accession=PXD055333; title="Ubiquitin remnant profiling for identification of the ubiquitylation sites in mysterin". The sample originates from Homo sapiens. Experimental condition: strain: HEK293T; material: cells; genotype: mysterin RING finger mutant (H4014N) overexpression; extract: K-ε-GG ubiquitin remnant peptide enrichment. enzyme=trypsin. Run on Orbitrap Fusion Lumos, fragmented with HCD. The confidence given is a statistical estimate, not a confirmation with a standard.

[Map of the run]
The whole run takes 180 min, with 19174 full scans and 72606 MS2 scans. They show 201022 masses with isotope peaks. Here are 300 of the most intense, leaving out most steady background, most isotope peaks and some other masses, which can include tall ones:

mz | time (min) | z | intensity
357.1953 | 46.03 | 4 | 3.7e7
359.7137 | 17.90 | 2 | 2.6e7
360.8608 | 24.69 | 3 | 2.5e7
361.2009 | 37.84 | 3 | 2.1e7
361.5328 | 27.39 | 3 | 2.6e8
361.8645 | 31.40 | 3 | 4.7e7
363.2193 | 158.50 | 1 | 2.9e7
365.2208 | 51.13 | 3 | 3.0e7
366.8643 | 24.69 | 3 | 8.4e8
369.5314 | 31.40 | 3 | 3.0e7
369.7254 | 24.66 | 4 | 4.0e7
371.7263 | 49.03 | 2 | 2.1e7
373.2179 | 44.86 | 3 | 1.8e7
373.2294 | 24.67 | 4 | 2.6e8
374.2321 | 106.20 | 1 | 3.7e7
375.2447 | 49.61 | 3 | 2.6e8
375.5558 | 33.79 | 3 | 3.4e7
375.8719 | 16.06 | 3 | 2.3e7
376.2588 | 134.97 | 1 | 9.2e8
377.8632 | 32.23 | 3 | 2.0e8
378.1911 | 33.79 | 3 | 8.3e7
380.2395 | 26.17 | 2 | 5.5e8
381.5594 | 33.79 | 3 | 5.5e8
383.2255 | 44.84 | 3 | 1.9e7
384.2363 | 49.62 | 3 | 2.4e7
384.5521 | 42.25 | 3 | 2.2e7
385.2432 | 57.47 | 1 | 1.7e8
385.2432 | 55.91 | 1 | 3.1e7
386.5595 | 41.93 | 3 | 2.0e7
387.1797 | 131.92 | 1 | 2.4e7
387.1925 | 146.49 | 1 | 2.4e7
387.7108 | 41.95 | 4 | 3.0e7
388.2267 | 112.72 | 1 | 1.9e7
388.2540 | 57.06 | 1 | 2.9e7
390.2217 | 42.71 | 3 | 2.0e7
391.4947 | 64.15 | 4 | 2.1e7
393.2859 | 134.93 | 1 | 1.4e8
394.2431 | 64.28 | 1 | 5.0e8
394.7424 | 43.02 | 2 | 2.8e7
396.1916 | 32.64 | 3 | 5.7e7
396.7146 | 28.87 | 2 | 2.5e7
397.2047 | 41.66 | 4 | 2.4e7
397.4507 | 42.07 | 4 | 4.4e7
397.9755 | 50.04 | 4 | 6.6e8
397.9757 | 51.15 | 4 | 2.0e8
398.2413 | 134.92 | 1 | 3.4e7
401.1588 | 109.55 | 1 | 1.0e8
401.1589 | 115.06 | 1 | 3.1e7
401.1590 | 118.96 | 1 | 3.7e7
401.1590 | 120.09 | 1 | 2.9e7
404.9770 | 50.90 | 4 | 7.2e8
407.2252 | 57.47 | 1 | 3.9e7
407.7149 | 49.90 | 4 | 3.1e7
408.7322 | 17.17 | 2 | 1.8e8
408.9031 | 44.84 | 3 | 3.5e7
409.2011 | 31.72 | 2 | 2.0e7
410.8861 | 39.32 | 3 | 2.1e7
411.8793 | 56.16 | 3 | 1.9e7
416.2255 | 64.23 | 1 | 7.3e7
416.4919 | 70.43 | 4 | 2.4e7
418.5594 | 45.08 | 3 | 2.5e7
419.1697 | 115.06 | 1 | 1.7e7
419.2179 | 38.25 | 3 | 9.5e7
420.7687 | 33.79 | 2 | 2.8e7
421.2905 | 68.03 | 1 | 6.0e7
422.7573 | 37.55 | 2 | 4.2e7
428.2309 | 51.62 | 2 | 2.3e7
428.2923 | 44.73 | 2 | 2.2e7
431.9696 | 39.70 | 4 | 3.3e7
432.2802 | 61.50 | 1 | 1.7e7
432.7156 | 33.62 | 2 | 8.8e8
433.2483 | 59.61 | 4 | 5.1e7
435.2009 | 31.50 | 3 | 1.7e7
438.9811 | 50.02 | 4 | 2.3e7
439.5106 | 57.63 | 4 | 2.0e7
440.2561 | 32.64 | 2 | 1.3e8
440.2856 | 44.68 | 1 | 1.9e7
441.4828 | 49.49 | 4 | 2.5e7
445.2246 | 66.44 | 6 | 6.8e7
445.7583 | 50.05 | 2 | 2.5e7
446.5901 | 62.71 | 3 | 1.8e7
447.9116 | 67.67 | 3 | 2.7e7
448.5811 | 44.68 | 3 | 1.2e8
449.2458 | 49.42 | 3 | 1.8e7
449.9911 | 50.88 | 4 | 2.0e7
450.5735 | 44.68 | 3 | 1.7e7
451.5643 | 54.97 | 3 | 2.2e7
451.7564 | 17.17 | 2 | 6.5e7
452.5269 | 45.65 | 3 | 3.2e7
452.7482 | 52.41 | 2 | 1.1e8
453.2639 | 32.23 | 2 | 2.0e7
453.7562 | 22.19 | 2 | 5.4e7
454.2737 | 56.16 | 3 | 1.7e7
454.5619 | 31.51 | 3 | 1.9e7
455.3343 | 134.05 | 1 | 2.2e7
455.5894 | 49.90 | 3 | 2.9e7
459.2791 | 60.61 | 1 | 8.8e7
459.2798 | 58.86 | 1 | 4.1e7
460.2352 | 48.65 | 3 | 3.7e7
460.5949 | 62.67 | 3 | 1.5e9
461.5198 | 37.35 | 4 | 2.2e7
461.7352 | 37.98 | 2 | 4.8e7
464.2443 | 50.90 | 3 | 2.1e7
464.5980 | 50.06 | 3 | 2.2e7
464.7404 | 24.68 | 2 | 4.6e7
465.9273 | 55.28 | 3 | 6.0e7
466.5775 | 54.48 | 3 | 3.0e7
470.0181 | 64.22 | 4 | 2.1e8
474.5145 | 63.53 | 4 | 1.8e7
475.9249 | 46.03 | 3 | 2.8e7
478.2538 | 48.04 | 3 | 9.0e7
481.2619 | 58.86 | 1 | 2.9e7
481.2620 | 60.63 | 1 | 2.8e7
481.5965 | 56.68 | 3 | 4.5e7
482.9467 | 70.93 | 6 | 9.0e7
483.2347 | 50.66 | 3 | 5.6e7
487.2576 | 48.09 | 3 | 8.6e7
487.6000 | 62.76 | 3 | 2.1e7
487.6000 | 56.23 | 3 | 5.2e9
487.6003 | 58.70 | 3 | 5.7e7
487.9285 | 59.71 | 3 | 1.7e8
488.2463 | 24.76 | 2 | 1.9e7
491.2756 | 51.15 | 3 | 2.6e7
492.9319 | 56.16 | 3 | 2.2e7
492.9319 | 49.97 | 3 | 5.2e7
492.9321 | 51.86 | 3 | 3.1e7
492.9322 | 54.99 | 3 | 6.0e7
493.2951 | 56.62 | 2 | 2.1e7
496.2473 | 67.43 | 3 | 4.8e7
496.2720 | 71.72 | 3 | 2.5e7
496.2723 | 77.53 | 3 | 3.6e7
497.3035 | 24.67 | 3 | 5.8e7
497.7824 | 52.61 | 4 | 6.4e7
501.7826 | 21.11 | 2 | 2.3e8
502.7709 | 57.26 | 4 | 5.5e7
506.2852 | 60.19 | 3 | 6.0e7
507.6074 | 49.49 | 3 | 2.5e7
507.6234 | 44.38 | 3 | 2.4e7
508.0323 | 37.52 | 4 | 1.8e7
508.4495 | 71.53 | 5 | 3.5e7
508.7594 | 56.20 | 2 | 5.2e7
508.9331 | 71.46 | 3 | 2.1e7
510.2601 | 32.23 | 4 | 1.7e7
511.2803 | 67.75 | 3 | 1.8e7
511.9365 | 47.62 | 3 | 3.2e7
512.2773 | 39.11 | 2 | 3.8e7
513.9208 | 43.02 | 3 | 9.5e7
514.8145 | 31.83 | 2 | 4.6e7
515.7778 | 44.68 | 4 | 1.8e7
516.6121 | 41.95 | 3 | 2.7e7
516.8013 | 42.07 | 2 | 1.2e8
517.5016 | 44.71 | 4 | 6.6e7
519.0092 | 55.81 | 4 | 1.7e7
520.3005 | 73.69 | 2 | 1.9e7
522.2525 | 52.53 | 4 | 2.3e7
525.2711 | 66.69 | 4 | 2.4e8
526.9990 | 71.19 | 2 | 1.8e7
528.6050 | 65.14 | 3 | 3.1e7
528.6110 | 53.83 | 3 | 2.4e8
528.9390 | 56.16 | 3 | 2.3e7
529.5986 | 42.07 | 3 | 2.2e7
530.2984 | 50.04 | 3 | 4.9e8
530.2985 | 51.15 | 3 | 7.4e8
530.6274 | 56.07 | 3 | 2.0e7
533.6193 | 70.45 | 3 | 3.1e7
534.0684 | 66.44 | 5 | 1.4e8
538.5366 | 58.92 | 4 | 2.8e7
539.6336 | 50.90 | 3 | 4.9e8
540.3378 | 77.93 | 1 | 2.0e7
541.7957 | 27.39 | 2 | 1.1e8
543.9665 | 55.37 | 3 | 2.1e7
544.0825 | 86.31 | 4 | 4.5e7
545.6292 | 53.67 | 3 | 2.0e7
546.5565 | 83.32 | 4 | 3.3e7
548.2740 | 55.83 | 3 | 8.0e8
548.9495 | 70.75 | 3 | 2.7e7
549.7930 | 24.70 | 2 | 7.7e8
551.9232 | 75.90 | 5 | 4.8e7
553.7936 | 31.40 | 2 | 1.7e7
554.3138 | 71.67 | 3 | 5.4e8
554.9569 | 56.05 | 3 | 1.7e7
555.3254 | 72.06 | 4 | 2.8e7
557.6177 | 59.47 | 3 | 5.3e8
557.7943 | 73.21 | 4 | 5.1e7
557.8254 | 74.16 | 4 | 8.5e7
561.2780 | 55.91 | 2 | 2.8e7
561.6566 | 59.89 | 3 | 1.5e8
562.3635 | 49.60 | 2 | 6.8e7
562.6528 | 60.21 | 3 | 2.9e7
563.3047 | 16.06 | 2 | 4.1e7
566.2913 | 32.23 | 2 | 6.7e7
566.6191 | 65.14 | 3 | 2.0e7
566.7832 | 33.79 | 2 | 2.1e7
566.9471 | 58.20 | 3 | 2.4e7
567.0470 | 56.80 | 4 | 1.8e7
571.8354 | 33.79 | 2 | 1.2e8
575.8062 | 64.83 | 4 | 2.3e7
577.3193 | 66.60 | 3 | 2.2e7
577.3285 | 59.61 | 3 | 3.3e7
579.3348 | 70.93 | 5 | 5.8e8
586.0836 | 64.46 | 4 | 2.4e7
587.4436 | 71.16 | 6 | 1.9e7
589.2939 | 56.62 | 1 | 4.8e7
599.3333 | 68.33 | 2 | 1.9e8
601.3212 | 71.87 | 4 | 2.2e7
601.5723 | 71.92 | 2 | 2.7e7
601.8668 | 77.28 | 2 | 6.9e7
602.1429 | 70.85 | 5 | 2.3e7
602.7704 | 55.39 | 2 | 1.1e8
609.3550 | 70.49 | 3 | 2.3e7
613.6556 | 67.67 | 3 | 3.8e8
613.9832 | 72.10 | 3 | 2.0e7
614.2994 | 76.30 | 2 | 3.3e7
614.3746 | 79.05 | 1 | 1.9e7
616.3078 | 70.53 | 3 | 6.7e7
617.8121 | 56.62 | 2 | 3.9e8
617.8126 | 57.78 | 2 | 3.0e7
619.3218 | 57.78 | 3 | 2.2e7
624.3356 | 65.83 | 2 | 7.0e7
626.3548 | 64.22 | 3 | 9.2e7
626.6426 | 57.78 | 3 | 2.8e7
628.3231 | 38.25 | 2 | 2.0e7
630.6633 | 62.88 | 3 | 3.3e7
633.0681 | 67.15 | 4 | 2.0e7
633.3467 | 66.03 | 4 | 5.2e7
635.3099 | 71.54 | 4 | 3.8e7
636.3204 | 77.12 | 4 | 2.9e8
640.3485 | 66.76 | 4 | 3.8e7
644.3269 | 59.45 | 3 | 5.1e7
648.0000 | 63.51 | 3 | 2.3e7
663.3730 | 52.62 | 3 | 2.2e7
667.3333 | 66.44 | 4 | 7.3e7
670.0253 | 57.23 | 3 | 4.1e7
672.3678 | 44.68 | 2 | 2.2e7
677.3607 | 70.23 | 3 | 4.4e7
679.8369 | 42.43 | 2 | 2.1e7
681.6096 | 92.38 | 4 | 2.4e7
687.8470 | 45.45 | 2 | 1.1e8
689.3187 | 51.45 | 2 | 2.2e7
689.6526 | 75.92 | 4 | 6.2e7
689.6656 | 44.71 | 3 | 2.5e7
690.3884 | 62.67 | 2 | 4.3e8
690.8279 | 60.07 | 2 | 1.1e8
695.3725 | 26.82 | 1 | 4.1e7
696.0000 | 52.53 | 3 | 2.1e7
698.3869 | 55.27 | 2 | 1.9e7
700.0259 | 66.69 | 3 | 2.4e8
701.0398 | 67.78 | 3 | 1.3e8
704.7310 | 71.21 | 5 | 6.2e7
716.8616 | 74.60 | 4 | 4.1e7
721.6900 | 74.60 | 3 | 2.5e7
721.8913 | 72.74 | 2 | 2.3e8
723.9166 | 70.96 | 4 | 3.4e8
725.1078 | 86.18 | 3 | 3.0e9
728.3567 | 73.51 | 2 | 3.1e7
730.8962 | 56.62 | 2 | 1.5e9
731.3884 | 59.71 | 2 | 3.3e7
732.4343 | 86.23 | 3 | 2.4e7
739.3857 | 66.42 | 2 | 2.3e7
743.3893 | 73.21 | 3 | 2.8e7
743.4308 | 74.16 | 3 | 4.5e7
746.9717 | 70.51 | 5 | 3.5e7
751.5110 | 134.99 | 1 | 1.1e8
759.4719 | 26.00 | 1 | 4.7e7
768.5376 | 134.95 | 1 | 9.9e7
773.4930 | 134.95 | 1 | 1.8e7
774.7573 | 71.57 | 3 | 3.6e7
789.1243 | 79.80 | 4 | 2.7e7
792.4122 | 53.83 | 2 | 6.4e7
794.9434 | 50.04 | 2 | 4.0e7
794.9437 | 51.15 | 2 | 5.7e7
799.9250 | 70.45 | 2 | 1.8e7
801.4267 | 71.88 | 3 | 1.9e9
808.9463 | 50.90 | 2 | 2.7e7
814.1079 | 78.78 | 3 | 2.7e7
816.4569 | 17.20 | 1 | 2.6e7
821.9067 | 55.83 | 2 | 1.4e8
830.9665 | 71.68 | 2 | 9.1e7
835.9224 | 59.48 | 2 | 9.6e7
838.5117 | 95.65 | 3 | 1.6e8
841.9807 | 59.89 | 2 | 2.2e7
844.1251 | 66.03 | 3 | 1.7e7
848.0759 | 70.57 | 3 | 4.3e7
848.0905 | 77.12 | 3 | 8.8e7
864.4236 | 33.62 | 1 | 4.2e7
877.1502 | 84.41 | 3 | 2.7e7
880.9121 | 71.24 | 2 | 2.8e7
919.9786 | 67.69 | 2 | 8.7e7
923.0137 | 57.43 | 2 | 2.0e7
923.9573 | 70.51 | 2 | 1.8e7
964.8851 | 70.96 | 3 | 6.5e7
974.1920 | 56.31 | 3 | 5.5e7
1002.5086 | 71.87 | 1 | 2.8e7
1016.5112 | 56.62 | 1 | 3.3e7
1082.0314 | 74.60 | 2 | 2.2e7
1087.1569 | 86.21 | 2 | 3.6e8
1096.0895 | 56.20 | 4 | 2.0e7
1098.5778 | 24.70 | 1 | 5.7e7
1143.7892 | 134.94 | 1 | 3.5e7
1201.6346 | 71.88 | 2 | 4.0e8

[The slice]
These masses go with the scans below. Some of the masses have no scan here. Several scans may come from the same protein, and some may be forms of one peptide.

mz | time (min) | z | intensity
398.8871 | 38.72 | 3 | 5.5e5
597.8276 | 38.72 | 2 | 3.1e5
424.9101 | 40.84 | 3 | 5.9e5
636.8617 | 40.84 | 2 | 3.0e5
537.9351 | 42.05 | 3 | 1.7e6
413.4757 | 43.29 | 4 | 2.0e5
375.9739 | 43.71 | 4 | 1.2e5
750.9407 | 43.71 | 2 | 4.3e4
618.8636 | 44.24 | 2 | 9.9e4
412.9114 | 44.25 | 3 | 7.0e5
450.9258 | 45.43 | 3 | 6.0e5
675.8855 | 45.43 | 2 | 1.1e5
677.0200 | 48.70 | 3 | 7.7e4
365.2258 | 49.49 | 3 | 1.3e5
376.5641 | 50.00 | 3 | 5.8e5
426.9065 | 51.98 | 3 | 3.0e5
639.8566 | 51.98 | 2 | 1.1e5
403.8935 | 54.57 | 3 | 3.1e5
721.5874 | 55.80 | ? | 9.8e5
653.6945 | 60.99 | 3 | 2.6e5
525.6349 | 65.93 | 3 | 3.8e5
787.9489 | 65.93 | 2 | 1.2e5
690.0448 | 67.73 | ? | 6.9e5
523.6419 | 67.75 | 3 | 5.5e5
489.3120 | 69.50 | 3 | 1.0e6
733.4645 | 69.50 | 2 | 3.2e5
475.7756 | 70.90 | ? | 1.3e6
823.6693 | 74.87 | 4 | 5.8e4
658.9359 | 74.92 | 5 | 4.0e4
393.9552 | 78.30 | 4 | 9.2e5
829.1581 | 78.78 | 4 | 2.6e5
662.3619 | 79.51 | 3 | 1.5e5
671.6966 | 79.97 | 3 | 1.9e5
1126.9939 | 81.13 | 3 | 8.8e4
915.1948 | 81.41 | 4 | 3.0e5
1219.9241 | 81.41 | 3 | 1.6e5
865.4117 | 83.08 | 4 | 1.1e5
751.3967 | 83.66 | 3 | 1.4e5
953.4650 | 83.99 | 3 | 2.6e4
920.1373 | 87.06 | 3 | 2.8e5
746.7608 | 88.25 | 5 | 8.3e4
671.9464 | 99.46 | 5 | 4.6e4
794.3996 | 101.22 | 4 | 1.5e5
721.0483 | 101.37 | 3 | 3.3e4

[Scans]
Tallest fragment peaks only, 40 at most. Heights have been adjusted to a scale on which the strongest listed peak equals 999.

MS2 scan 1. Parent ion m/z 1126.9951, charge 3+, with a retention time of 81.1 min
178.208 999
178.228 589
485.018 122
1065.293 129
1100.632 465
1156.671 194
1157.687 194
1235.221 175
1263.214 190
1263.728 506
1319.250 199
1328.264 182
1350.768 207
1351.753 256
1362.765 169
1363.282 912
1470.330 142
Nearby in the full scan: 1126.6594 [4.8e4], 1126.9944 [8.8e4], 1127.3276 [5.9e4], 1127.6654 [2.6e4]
Interpretation: no confident match

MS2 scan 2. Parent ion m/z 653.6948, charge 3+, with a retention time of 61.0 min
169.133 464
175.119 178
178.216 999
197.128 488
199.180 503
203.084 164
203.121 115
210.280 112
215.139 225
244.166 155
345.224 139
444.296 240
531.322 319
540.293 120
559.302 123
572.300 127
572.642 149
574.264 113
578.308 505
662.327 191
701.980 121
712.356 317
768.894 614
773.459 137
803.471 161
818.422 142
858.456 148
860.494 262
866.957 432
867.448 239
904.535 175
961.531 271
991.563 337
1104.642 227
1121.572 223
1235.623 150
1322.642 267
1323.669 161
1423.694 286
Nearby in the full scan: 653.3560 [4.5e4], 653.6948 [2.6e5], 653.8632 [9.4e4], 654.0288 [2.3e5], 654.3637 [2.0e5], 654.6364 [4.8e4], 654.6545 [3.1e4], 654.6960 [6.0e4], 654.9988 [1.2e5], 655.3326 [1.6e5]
Interpretation: LIPVITSNC(+57.02)TSK(+114.04)SVAVR, secure
From: CLIP-associating protein 1 (CLASP1, Q7Z460)
Peak assignments:
169.133	PV-CO internal
175.119	y1
197.128	PV internal
199.180	a2
215.139	IT internal
345.224	y3
444.296	y4
531.322	y5
578.308	y15³⁺
712.356	y12²⁺
768.894	y13²⁺
773.459	y6
818.422	y14²⁺
858.456	y15-NH3²⁺
860.494	y7
866.957	y15²⁺
961.531	y8
1121.572	y9
1235.623	y10
1322.642	y11
1423.694	y12

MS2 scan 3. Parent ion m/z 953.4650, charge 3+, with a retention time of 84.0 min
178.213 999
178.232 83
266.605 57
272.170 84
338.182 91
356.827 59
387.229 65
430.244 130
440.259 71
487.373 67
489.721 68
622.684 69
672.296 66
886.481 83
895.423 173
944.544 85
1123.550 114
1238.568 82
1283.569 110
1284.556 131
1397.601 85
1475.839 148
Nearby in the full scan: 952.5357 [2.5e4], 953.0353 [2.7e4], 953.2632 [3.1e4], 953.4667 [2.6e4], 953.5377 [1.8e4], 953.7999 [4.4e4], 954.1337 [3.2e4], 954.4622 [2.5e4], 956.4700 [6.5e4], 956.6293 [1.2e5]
Interpretation: KLEC(+57.02)LK(+114.04)SLDLFNC(+57.02)EVTNLNDYR, uncertain; or K(+114.04)LEC(+57.02)LKSLDLFNC(+57.02)EVTNLNDYR, outside chance
Same sequence; the site is what is uncertain.
From: Acidic leucine-rich nuclear phosphoprotein 32 family member B (ANP32B, Q92688)
Peak assignments, taking the likeliest candidate:
338.182	y2
886.481	b6
895.423	y7
1123.550	y9
1283.569	y10
1397.601	y11

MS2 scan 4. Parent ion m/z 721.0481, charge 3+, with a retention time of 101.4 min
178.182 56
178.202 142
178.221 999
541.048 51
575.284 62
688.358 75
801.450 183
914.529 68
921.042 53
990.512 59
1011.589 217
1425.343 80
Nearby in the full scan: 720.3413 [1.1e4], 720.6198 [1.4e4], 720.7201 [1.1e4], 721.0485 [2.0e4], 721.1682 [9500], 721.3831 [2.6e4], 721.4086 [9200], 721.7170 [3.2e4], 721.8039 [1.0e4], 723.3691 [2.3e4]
Interpretation: K(+114.04)LMWLFGC(+57.02)PLLLDDVAR, probable
From: Phosphoribosylformylglycinamidine synthase (PFAS, O15067)
Peak assignments:
575.284	y5
688.358	y6
801.450	y7
914.529	y8
990.512	b7
1011.589	y9

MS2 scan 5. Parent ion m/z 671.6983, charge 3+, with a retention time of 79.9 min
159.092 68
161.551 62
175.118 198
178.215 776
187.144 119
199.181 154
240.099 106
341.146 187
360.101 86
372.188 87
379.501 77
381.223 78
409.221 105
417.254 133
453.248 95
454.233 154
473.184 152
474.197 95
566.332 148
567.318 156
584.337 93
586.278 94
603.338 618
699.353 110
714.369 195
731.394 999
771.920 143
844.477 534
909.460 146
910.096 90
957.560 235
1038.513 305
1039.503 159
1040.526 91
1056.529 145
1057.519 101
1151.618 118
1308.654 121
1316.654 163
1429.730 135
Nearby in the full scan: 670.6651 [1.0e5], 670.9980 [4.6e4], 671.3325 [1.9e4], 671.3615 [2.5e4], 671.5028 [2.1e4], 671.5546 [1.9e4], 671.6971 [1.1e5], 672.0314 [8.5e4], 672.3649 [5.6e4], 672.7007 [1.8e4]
Interpretation: QQTIILDDELIQWK(+114.04)R, secure
From: Signal transducer and activator of transcription 5B (STAT5B, P51692) (or a close relative)
Peak assignments:
159.092	immonium W
175.118	y1
240.099	b2-NH3
341.146	b3-NH3
360.101	DDE internal
417.254	y2
453.248	b4-H2O
454.233	b4-NH3
473.184	LDDE internal
566.332	b5-H2O
567.318	b5-NH3
584.337	b5
603.338	y3
714.369	y4-NH3
731.394	y4
771.920	y11²⁺
844.477	y5
909.460	b8-H2O
957.560	y6
1038.513	b9-H2O
1039.503	b9-NH3
1056.529	b9
1316.654	y9
1429.730	y10

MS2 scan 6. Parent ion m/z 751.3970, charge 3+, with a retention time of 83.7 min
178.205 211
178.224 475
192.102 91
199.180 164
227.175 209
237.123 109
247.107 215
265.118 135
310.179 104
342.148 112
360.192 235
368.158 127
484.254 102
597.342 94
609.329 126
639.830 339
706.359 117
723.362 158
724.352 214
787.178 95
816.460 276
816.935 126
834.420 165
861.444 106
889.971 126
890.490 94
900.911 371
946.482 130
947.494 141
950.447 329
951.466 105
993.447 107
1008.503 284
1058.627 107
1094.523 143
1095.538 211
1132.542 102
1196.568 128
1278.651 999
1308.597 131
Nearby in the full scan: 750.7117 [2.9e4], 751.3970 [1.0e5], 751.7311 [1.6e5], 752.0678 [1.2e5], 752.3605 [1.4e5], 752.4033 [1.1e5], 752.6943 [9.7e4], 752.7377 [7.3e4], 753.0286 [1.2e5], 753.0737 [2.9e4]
Interpretation: YTIVQQQIPSFLQKMADK(+114.04), favoured; or YTIVQQQIPSFLQK(+114.04)MADK, outside chance
Same sequence; the site is what is uncertain.
From: Gamma-tubulin complex component 2 (TUBGCP2, Q9BSJ2)
Peak assignments, taking the likeliest candidate:
237.123	a2
247.107	b2-H2O
265.118	b2
360.192	b3-H2O
484.254	VQQQ internal
639.830	y10²⁺
706.359	y5
834.420	y6
861.444	b7
947.494	y7
1278.651	y10

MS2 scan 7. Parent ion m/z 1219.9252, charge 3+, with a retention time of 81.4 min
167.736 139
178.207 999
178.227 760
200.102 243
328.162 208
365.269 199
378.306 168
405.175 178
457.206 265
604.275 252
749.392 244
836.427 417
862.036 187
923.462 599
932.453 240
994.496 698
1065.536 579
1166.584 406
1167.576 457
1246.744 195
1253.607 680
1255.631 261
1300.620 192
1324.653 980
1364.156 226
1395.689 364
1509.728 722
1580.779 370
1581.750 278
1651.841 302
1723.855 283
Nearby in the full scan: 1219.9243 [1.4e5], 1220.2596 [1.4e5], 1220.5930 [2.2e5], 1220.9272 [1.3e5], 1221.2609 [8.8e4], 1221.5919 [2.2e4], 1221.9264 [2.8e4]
Interpretation: AQQEFATGVMSNK(+114.04)TVQTAAANAASTAASSAAQNAFK, probable
From: Secretory carrier-associated membrane protein 1 (SCAMP1, O15126)
Peak assignments:
200.102	b2
328.162	b3
405.175	QEF internal
457.206	b4
604.275	b5
749.392	y7
836.427	y8
923.462	y9
932.453	b9
994.496	y10
1065.536	y11
1166.584	y12
1167.576	b22²⁺
1253.607	y13
1324.653	y14
1395.689	y15
1509.728	y16
1580.779	y17
1581.750	b32-NH3²⁺

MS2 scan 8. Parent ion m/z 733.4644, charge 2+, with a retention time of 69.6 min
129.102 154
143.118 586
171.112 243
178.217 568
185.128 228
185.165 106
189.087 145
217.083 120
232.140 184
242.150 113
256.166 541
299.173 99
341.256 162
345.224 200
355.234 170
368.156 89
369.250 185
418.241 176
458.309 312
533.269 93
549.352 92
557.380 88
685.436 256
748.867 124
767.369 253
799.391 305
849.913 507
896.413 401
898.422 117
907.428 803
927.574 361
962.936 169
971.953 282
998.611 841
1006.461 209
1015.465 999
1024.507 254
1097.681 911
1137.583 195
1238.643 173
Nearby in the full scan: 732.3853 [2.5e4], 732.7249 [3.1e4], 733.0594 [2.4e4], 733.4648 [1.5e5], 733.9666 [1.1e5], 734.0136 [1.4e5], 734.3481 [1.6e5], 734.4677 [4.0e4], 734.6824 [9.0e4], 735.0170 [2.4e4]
Interpretation: LAAIVAK(+114.04)QVLLGR, secure
From: Large ribosomal subunit protein uL13 (RPL13A, P40429)
Peak assignments:
185.128	b2
232.140	y2
256.166	b3
341.256	a4
345.224	y3
355.234	AAIV internal
369.250	b4
458.309	y4
557.380	y5
685.436	y6
927.574	y7
998.611	y8
1097.681	y9
Probable second peptide in the scan: GLSEDTTEETLKESFDGSVR/3 at m/z 734.01, with b2 171.112, y4 418.241, y5 533.269, y7 767.369, y8 896.413, y9 1024.507, y10 1137.583, y11 1238.643

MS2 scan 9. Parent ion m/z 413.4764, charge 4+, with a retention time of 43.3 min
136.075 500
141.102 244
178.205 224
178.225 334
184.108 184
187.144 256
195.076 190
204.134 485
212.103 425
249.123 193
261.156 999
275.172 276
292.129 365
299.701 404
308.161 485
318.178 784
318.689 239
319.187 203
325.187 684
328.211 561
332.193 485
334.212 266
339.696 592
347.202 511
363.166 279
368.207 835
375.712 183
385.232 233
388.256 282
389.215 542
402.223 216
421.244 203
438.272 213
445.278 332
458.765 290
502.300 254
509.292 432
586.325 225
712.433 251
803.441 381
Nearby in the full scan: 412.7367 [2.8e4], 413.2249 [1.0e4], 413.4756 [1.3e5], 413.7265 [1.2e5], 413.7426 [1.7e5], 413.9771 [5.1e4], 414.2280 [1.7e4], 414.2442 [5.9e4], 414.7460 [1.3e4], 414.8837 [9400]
Interpretation: YQAVTATLEEK(+114.04)RK, favoured; or YQAVTATLEEKRK(+114.04), outside chance
Same sequence; the site is what is uncertain.
From: Large ribosomal subunit protein uL13 (RPL13A, P40429) (or a close relative)
Peak assignments, taking the likeliest candidate:
136.075	immonium Y
292.129	b2
363.166	b3
402.223	y5²⁺
458.765	y6²⁺
509.292	y7²⁺
586.325	y9-H2O²⁺
803.441	y5

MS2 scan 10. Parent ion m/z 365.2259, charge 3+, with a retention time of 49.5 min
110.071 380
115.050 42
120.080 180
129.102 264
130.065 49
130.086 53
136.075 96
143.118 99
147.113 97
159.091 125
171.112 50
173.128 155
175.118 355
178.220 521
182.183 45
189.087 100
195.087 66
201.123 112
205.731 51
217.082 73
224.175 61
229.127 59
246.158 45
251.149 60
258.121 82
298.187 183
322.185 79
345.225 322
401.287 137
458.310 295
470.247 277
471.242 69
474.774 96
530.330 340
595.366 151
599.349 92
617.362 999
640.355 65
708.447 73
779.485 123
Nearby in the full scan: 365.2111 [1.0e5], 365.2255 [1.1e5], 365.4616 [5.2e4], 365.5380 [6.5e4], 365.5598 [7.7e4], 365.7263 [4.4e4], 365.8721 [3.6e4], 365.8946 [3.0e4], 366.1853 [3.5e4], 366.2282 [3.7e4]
Interpretation: KWALHIVAR, secure
From: Importin-8 (IPO8, O15397)
Peak assignments:
110.071	immonium H
159.091	immonium W
175.118	y1
229.127	y2-NH3
246.158	y2
298.187	y5²⁺
322.185	ALH internal
345.225	y3
458.310	y4
474.774	y8-NH3²⁺
595.366	y5
708.447	y6
779.485	y7

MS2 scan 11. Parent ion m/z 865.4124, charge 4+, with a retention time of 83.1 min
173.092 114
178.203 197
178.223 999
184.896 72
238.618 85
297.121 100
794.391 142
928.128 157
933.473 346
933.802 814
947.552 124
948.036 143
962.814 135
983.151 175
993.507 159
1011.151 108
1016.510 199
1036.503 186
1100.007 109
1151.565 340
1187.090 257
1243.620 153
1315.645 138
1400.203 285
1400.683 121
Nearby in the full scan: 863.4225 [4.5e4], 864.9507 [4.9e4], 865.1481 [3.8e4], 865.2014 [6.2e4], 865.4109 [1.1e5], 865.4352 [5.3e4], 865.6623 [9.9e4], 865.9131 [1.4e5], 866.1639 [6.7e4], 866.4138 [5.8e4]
Interpretation: EANN(+0.98)GSSPAGSLADAMSQK(+114.04)HLQINQTFEELR, uncertain
From: Signal transducer and activator of transcription 5B (STAT5B, P51692), if the peptide is right
Peak assignments:
173.092	a2
297.121	b3-H2O
794.391	y6
933.473	y24³⁺
933.802	y24³⁺+i
1036.503	y8
1151.565	y18²⁺
1187.090	y19²⁺
1243.620	y20²⁺
1315.645	y22²⁺

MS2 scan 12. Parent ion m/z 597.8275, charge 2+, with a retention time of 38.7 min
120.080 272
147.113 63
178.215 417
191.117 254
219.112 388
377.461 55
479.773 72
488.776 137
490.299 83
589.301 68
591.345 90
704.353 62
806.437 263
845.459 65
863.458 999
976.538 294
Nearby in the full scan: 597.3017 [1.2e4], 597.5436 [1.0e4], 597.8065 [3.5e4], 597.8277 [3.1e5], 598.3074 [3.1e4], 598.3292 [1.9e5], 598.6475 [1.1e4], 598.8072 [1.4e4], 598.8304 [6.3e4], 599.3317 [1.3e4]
Interpretation: FAIGSQTTK(+114.04)K, probable
From: PEST proteolytic signal-containing nuclear protein (PCNP, Q8WW12)
Peak assignments:
120.080	immonium F
147.113	y1
191.117	a2
219.112	b2
479.773	y8-H2O²⁺
488.776	y8²⁺
490.299	y3
591.345	y4
806.437	y6
863.458	y7
976.538	y8

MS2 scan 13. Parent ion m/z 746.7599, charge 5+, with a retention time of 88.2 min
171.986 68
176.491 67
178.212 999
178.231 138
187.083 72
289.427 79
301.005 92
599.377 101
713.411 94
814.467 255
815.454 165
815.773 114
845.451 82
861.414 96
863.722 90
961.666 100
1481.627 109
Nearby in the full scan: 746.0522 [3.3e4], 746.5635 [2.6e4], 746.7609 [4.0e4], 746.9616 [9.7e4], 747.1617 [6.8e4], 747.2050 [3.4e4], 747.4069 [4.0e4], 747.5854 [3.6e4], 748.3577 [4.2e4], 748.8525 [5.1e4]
Interpretation: SASNIDDVLGHHTGFLDTC(+57.02)LK(+114.04)DC(+57.02)MLTNPELLK with an M+1 precursor, uncertain
From: Gamma-tubulin complex component 2 (TUBGCP2, Q9BSJ2), if the peptide is right
Peak assignments:
599.377	y5
713.411	y6
814.467	y7

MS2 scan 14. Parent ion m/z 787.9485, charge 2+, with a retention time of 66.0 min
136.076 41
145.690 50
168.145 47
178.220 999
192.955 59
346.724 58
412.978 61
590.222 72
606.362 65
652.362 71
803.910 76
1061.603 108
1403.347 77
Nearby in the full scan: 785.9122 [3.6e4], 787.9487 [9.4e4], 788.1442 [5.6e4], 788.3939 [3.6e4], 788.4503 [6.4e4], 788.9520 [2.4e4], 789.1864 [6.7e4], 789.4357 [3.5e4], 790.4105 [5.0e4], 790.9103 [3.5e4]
Interpretation: GLTK(+114.04)ENLVFLAQK, probable
From: Signal transducer and activator of transcription 5B (STAT5B, P51692) (or a close relative)
Peak assignments:
606.362	y5
652.362	y10²⁺
1061.603	y9

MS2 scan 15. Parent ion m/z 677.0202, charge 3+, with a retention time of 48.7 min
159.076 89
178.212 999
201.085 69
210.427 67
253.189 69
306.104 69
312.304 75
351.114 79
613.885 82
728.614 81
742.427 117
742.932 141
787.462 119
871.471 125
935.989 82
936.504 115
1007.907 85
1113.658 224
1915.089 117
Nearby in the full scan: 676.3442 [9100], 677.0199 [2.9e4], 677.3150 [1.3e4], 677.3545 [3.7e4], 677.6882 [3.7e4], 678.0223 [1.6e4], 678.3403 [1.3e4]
Interpretation: SAEEEAADLPTKPTK(+114.04)ISK, favoured
From: PEST proteolytic signal-containing nuclear protein (PCNP, Q8WW12), if the peptide is right
Peak assignments:
159.076	b2
613.885	y10²⁺
742.427	y13²⁺
742.932	y13²⁺+i
787.462	y6
871.471	y15²⁺
935.989	y16²⁺
1113.658	y9

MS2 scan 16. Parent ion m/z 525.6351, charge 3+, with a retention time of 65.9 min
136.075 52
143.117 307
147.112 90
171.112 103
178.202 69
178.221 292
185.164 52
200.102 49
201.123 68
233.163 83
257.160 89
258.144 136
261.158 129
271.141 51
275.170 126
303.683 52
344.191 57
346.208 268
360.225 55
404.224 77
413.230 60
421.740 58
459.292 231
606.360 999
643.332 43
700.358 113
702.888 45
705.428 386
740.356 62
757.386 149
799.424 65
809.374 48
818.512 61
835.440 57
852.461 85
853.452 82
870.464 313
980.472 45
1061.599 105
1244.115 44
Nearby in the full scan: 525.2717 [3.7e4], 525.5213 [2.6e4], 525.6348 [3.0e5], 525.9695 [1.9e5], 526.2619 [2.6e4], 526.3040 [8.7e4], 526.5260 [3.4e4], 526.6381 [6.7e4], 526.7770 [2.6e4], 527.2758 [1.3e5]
Interpretation: GLTK(+114.04)ENLVFLAQK, secure
From: Signal transducer and activator of transcription 5B (STAT5B, P51692) (or a close relative)
Peak assignments:
143.117	a2
147.112	y1
171.112	b2
200.102	AQ internal
233.163	FL-CO internal
257.160	y2-H2O
258.144	y2-NH3
261.158	FL internal
275.170	y2
303.683	y5²⁺
344.191	TK(+114.04) internal
346.208	y3
360.225	LVF internal
459.292	y4
606.360	y5
643.332	b5
702.888	y11²⁺
705.428	y6
740.356	b6-NH3
757.386	b6
818.512	y7
852.461	b7-H2O
853.452	b7-NH3
870.464	b7
1061.599	y9

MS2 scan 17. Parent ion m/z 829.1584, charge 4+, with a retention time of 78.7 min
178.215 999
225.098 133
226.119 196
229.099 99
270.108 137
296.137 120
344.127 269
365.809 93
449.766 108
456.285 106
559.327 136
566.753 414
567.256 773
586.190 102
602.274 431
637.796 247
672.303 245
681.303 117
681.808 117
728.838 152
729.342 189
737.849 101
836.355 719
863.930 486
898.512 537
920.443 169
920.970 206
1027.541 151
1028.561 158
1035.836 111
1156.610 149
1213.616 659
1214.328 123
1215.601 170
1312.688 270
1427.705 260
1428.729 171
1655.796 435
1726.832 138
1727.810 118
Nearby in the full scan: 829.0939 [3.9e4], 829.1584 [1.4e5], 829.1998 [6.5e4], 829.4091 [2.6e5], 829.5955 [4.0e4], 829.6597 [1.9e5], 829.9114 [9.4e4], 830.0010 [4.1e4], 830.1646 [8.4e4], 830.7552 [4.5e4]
Interpretation: SHAAEAPGDPQAAASLLAPMDVGEEPLEK(+114.04)AAR, secure
From: Ectonucleotide pyrophosphatase/phosphodiesterase family member 1 (ENPP1, P22413)
Peak assignments:
225.098	b2
226.119	PQ internal
229.099	PM internal
270.108	PGD internal
296.137	b3
344.127	PMD internal
449.766	y7²⁺
559.327	y4
566.753	b12²⁺
567.256	b6
602.274	b13²⁺
637.796	b14²⁺
672.303	b15-H2O²⁺
681.303	b15²⁺
681.808	b15²⁺+i
728.838	b16-H2O²⁺
729.342	b16-NH3²⁺
737.849	b16²⁺
836.355	b9
863.930	y15²⁺
898.512	y7
1027.541	y8
1156.610	y9
1213.616	y10
1312.688	y11
1427.705	y12
1655.796	y14
1726.832	y15

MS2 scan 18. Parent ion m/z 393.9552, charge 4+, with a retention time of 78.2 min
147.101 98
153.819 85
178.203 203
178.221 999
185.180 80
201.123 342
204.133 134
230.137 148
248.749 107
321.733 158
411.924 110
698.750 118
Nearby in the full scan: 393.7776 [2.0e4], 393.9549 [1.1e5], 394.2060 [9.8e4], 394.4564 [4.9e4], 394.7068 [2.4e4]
Interpretation: SLAEESQAVAQAVNR, uncertain
From: Pentraxin-4 (PTX4, Q96A99), if the peptide is right
Peak assignments:
201.123	b2
230.137	y4²⁺

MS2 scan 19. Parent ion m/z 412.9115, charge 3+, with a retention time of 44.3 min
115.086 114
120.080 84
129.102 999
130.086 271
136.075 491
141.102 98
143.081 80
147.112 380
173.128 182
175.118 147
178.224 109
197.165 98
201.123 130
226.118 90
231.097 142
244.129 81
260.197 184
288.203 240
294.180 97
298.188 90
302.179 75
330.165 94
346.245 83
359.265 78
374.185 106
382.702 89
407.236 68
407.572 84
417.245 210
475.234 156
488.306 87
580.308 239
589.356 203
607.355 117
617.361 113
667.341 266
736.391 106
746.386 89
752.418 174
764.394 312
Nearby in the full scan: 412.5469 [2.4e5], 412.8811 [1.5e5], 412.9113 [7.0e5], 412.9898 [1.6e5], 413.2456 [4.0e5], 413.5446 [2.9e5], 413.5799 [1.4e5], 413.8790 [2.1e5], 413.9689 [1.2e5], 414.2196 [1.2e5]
Interpretation: KIDKYTEVLK, secure
From: Large ribosomal subunit protein uL13 (RPL13A, P40429)
Peak assignments:
129.102	y1-H2O
130.086	y1-NH3
136.075	immonium Y
147.112	y1
260.197	y2
330.165	TEV internal
359.265	y3
407.236	prec-NH3³⁺
407.572	prec-NH3³⁺+i
488.306	y4
589.356	y5
752.418	y6

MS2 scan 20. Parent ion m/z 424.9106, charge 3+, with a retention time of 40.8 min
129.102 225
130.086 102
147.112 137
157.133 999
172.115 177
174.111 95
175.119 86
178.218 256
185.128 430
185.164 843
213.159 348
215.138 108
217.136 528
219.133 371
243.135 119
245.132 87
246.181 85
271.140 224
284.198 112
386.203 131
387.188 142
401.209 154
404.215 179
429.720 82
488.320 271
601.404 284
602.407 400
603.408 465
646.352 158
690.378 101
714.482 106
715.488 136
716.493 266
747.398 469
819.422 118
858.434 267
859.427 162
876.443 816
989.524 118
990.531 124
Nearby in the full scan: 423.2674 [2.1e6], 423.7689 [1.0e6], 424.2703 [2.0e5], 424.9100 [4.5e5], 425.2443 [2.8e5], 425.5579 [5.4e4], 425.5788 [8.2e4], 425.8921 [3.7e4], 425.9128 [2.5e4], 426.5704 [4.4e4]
Interpretation: VLAIETK(+114.04)QEK, secure
From: Gamma-tubulin complex component 2 (TUBGCP2, Q9BSJ2)
Peak assignments:
129.102	y1-H2O
130.086	y1-NH3
147.112	y1
185.164	a2
213.159	b2
284.198	b3
386.203	y3-H2O
387.188	y3-NH3
404.215	y3
429.720	y6-H2O²⁺
646.352	y4
747.398	y5
858.434	y6-H2O
876.443	y6
989.524	y7
990.531	y7+i

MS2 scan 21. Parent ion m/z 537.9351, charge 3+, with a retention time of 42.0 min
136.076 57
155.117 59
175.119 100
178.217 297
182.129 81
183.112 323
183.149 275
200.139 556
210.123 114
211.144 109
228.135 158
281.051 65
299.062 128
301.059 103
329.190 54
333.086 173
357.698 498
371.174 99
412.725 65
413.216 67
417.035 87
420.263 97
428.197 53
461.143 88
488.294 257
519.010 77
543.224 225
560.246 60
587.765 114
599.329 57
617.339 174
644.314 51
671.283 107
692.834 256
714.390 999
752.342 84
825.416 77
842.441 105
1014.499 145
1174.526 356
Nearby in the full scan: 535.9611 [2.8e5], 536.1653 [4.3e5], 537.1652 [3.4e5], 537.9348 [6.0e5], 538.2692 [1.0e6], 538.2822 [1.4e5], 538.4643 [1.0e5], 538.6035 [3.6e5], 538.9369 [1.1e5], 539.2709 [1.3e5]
Interpretation: QVPIC(+57.02)GDQPEAK(+114.04)R, secure
From: Metalloreductase STEAP3 (STEAP3, Q658P3)
Peak assignments:
175.119	y1
183.149	PI-CO internal
200.139	a2
210.123	b2-H2O
211.144	PI internal
228.135	b2
333.086	C(+57.02)GD internal
357.698	y5²⁺
371.174	PIC(+57.02) internal
412.725	y6-H2O²⁺
413.216	y6-NH3²⁺
420.263	b4-H2O
428.197	PIC(+57.02)G internal
461.143	C(+57.02)GDQ internal
488.294	y3
543.224	PIC(+57.02)GD internal
587.765	y9²⁺
599.329	y4-H2O
617.339	y4
644.314	y10²⁺
671.283	PIC(+57.02)GDQ internal
692.834	y11²⁺
714.390	y5
752.342	b7-H2O
825.416	y6-NH3
842.441	y6
1014.499	y8
1174.526	y9

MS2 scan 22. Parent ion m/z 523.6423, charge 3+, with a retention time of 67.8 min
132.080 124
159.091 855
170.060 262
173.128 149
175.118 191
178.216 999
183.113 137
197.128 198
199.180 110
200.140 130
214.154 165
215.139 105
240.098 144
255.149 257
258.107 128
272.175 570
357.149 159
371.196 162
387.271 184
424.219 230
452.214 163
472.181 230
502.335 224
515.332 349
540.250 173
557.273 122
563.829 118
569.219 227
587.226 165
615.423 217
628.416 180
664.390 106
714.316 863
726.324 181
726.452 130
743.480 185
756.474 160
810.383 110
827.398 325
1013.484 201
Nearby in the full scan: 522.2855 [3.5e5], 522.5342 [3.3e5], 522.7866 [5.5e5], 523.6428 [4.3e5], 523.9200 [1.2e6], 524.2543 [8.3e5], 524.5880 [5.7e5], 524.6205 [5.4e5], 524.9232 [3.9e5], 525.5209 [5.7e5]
Interpretation: QISLEK(+114.04)QLQVLR, probable
From: Utrophin (UTRN, P46939)
Peak assignments:
175.118	y1
214.154	a2
387.271	y3
515.332	y4
628.416	y5
664.390	y10²⁺
756.474	y6

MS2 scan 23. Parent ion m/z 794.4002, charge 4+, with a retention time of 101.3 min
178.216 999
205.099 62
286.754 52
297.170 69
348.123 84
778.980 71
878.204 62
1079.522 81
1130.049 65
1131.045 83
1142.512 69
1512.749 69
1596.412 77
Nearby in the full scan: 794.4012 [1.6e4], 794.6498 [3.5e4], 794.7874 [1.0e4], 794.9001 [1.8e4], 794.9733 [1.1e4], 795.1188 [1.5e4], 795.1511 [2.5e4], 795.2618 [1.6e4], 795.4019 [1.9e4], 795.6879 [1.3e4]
Interpretation: TMDILASLATSVDK(+114.04)GEC(+57.02)LGGSTLSLLHDR, uncertain
From: Gamma-tubulin complex component 2 (TUBGCP2, Q9BSJ2), if the peptide is right
Peak assignments:
205.099	a2
348.123	b3
1079.522	y19²⁺
1130.049	y20²⁺

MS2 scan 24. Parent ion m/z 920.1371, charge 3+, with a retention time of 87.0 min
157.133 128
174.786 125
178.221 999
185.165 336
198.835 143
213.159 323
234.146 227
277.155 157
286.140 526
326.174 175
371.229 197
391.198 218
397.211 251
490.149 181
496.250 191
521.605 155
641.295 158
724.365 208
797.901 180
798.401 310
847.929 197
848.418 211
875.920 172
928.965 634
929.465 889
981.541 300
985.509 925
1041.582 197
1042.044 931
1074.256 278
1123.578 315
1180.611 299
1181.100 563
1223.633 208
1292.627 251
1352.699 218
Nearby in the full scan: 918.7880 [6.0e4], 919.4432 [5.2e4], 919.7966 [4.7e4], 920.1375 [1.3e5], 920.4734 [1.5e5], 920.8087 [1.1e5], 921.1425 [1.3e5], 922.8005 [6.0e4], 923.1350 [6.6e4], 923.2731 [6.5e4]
Interpretation: LGDLNYLIYVFPDRPK(+114.04)DEVYSK, probable
From: Signal transducer and activator of transcription 5B (STAT5B, P51692)
Peak assignments:
234.146	y2
286.140	b3
391.198	LNY internal
397.211	y3
724.365	y11²⁺
797.901	y12²⁺
798.401	y12²⁺+i
928.965	y14²⁺
929.465	y14²⁺+i
985.509	y15²⁺
1042.044	y16²⁺
1123.578	y17²⁺
1180.611	y18²⁺

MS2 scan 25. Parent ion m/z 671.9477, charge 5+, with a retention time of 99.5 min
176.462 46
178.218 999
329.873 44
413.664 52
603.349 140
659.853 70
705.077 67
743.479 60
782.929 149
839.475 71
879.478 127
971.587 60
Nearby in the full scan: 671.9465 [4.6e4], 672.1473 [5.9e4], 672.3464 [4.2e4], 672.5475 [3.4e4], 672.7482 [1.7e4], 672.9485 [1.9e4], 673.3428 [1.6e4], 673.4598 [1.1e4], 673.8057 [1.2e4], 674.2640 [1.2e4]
Interpretation: MSTANTDPFKDDLK(+114.04)IDLMPHDLITQLLR, outside chance; or MSTANTDPFK(+114.04)DDLKIDLMPHDLITQLLR, outside chance
Same sequence; the site is what is uncertain.
From: Gamma-tubulin complex component 2 (TUBGCP2, Q9BSJ2), if the peptide is right
Peak assignments, taking the likeliest candidate:
603.349	y10²⁺
743.479	y6
782.929	y13²⁺
839.475	y14²⁺
971.587	y8

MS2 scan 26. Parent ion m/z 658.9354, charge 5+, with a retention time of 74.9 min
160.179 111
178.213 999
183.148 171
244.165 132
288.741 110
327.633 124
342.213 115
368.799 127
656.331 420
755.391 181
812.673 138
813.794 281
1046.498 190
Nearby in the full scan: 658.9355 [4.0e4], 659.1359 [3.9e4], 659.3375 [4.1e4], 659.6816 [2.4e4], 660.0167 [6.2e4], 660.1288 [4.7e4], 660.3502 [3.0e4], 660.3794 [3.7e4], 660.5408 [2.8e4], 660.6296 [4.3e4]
Interpretation: PEEM(+15.99)DKPLISLHLVDSDSSLAK(+114.04)VPDEAPK, outside chance; or PEEM(+15.99)DK(+114.04)PLISLHLVDSDSSLAKVPDEAPK, outside chance
Same sequence; the site is what is uncertain.
From: Metalloreductase STEAP3 (STEAP3, Q658P3), if the peptide is right
Peak assignments, taking the likeliest candidate:
244.165	y2
656.331	y6
755.391	y7
1046.498	b19-H2O²⁺

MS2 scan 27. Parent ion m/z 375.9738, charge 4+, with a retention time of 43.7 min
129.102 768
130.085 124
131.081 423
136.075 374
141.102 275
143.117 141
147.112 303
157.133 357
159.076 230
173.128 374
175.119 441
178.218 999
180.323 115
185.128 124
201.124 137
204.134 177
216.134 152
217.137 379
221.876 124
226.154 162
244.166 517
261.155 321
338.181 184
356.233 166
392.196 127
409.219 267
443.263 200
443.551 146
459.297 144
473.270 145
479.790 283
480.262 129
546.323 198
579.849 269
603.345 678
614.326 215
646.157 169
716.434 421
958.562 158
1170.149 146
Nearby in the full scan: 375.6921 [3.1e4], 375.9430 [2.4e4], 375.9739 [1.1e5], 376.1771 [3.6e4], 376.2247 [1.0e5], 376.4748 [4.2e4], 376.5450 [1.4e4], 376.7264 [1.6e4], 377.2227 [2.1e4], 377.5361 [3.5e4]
Interpretation: ASAISIK(+114.04)LGSSKPK, secure
From: PEST proteolytic signal-containing nuclear protein (PCNP, Q8WW12)
Peak assignments:
129.102	y1-H2O
130.085	y1-NH3
131.081	a2
147.112	y1
159.076	b2
226.154	y2-H2O
244.166	y2
443.263	SIK(+114.04) internal
459.297	y4
479.790	y8²⁺
546.323	y5
579.849	y10²⁺
603.345	y6
716.434	y7
958.562	y8

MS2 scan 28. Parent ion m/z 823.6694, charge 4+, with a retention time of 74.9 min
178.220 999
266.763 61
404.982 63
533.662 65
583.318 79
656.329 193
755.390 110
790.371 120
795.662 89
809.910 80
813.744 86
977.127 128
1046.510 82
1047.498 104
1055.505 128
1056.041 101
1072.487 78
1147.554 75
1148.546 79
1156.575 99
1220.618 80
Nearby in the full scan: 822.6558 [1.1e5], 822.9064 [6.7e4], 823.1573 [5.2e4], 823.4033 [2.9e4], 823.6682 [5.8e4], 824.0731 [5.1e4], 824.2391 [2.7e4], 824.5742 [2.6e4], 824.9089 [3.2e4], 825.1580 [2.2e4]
Interpretation: PEEM(+15.99)DKPLISLHLVDSDSSLAK(+114.04)VPDEAPK with an M+1 precursor, uncertain; or PEEM(+15.99)DK(+114.04)PLISLHLVDSDSSLAKVPDEAPK with an M+1 precursor, outside chance
Same sequence; the site is what is uncertain.
From: Metalloreductase STEAP3 (STEAP3, Q658P3), if the peptide is right
Peak assignments, taking the likeliest candidate:
656.329	y6
755.390	y7
1046.510	b19-H2O²⁺
1055.505	b19²⁺
1147.554	b21²⁺
1156.575	b10

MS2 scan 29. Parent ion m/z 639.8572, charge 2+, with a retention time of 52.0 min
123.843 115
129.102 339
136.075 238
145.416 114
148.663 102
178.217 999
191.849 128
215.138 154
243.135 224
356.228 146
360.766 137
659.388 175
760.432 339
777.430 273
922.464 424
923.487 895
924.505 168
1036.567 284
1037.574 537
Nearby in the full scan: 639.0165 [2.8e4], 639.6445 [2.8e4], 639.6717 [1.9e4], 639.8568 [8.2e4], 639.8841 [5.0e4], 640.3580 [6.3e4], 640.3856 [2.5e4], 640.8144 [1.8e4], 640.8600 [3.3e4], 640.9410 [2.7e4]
Interpretation: EIIYTLK(+114.04)ER, secure
From: Gamma-tubulin complex component 2 (TUBGCP2, Q9BSJ2)
Peak assignments:
136.075	immonium Y
215.138	a2
243.135	b2
659.388	y4
760.432	y5
923.487	y6
1036.567	y7

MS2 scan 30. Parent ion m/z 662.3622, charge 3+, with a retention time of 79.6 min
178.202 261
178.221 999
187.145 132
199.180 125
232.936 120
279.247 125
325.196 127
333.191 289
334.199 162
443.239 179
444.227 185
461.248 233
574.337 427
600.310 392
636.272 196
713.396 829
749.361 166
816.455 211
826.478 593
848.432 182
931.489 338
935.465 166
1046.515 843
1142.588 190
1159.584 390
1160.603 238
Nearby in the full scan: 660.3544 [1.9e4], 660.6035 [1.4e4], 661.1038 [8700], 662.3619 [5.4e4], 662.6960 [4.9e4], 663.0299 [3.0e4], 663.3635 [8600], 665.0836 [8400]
Interpretation: K(+114.04)QQTIILDDELIQWK, secure
From: Signal transducer and activator of transcription 5B (STAT5B, P51692) (or a close relative)
Peak assignments:
333.191	y2
443.239	y3-H2O
444.227	y3-NH3
461.248	y3
574.337	y4
600.310	b4
713.396	b5
816.455	y6
826.478	b6
931.489	y7
1046.515	y8
1142.588	y9-NH3
1159.584	y9

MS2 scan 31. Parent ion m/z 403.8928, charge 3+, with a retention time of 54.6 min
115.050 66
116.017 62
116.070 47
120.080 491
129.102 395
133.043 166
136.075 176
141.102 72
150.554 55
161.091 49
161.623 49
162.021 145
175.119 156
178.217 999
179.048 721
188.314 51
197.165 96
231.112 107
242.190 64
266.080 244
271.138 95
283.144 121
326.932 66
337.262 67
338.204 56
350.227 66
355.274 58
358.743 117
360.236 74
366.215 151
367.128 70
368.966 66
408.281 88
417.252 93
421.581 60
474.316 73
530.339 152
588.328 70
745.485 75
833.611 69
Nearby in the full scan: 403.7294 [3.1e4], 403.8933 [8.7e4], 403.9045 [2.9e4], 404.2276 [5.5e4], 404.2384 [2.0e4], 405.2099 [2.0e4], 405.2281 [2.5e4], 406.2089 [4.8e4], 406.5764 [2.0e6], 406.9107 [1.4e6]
Interpretation: unknown

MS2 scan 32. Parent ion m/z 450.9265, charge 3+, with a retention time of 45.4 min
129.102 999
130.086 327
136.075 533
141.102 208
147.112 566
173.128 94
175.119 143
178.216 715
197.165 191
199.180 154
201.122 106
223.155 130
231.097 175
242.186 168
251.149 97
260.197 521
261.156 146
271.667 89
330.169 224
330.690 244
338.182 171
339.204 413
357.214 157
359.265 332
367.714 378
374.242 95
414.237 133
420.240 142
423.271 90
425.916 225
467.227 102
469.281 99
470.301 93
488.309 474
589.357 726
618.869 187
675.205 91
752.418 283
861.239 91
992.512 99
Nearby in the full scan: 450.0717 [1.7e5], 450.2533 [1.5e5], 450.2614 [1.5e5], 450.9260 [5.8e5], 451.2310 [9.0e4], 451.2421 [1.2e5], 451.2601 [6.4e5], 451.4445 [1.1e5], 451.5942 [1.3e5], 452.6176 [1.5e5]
Compared with scan 19, the neutral mass is about 114.05 Da heavier. Recurring here: that scan's y1, y2, y3, y4, y5 and y6.
Interpretation: KIDK(+114.04)YTEVLK, probable
From: Large ribosomal subunit protein uL13 (RPL13A, P40429)
Peak assignments:
129.102	y1-H2O
130.086	y1-NH3
136.075	immonium Y
147.112	y1
231.097	TE internal
242.186	b2
260.197	y2
330.169	TEV internal
339.204	b3-H2O
357.214	b3
359.265	y3
367.714	y6-H2O²⁺
470.301	y4-H2O
488.309	y4
589.357	y5
752.418	y6
992.512	b7

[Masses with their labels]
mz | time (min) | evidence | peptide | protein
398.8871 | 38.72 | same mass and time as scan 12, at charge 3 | FAIGSQTTK(+114.04)K | PCNP
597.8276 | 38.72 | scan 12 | FAIGSQTTK(+114.04)K | PCNP
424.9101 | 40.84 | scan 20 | VLAIETK(+114.04)QEK | TUBGCP2
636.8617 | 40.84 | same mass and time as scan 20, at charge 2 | VLAIETK(+114.04)QEK | TUBGCP2
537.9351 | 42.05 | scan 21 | QVPIC(+57.02)GDQPEAK(+114.04)R | STEAP3
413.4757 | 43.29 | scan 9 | YQAVTATLEEK(+114.04)RK (site uncertain) | RPL13A (or a close relative)
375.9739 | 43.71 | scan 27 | ASAISIK(+114.04)LGSSKPK | PCNP
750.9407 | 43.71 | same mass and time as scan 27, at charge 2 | ASAISIK(+114.04)LGSSKPK | PCNP
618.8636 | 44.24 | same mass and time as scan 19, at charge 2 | KIDKYTEVLK | RPL13A
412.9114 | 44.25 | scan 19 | KIDKYTEVLK | RPL13A
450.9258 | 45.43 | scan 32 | KIDK(+114.04)YTEVLK | RPL13A
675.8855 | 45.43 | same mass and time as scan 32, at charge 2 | KIDK(+114.04)YTEVLK | RPL13A
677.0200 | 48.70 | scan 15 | SAEEEAADLPTKPTK(+114.04)ISK (uncertain) | PCNP, if the peptide is right
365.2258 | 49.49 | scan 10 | KWALHIVAR | IPO8
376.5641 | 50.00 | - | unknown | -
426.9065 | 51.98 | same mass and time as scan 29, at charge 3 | EIIYTLK(+114.04)ER | TUBGCP2
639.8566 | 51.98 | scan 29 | EIIYTLK(+114.04)ER | TUBGCP2
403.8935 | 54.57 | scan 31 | unknown | -
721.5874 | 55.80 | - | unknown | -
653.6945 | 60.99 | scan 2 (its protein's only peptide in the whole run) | LIPVITSNC(+57.02)TSK(+114.04)SVAVR | CLASP1 (rests on one peptide)
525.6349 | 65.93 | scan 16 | GLTK(+114.04)ENLVFLAQK | STAT5B (or a close relative)
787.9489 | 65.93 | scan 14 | GLTK(+114.04)ENLVFLAQK | STAT5B (or a close relative)
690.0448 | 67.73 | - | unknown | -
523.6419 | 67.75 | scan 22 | QISLEK(+114.04)QLQVLR | UTRN
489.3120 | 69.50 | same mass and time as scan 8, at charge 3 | LAAIVAK(+114.04)QVLLGR | RPL13A
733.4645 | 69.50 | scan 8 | LAAIVAK(+114.04)QVLLGR | RPL13A
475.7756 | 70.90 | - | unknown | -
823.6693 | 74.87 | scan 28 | PEEM(+15.99)DKPLISLHLVDSDSSLAK(+114.04)VPDEAPK with an M+1 precursor (uncertain) | STEAP3, if the peptide is right
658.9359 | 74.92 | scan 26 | PEEM(+15.99)DKPLISLHLVDSDSSLAK(+114.04)VPDEAPK (only a guess) | STEAP3, if the peptide is right
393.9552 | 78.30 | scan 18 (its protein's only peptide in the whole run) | SLAEESQAVAQAVNR (uncertain) | PTX4, if the peptide is right (rests on one peptide)
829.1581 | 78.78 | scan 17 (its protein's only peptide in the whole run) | SHAAEAPGDPQAAASLLAPMDVGEEPLEK(+114.04)AAR | ENPP1 (rests on one peptide)
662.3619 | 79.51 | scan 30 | K(+114.04)QQTIILDDELIQWK | STAT5B (or a close relative)
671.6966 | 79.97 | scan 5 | QQTIILDDELIQWK(+114.04)R | STAT5B (or a close relative)
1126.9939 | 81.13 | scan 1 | unknown | -
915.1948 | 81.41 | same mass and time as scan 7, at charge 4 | AQQEFATGVMSNK(+114.04)TVQTAAANAASTAASSAAQNAFK | SCAMP1
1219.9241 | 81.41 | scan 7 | AQQEFATGVMSNK(+114.04)TVQTAAANAASTAASSAAQNAFK | SCAMP1
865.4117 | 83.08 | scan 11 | EANN(+0.98)GSSPAGSLADAMSQK(+114.04)HLQINQTFEELR (uncertain) | STAT5B, if the peptide is right
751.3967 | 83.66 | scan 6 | YTIVQQQIPSFLQKMADK(+114.04) (site uncertain) | TUBGCP2
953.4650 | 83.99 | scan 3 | KLEC(+57.02)LK(+114.04)SLDLFNC(+57.02)EVTNLNDYR (site uncertain) | ANP32B
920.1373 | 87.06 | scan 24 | LGDLNYLIYVFPDRPK(+114.04)DEVYSK | STAT5B
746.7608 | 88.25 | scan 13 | SASNIDDVLGHHTGFLDTC(+57.02)LK(+114.04)DC(+57.02)MLTNPELLK with an M+1 precursor (uncertain) | TUBGCP2, if the peptide is right
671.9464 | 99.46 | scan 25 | MSTANTDPFKDDLK(+114.04)IDLMPHDLITQLLR (only a guess) | TUBGCP2, if the peptide is right
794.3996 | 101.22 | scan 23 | TMDILASLATSVDK(+114.04)GEC(+57.02)LGGSTLSLLHDR (uncertain) | TUBGCP2, if the peptide is right
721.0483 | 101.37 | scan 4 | K(+114.04)LMWLFGC(+57.02)PLLLDDVAR | PFAS

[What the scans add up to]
- Scans 5, 14, 16, 24 and 30: 4 peptides of Signal transducer and activator of transcription 5B (STAT5B, P51692). These scans cover residues 242-257, 524-536 and 660-681 of its 787 residues. 3 of the peptides could also come from a close relative. Scan 11 may belong here too.
- Scans 6, 20 and 29: 3 peptides of Gamma-tubulin complex component 2 (TUBGCP2, Q9BSJ2). These scans cover residues 432-449, 474-482 and 589-598 of its 902 residues. Scans 13, 23 and 25 may belong here too.
- Scans 8, 9, 19 and 32: 3 peptides of Large ribosomal subunit protein uL13 (RPL13A, P40429). These scans cover residues 19-31, 149-161 and 188-197 of its 203 residues. 1 of the peptides could also come from a close relative.
- Scans 12 and 27: 2 peptides of PEST proteolytic signal-containing nuclear protein (PCNP, Q8WW12). These scans cover residues 73-96 of its 178 residues. Scan 15 may belong here too.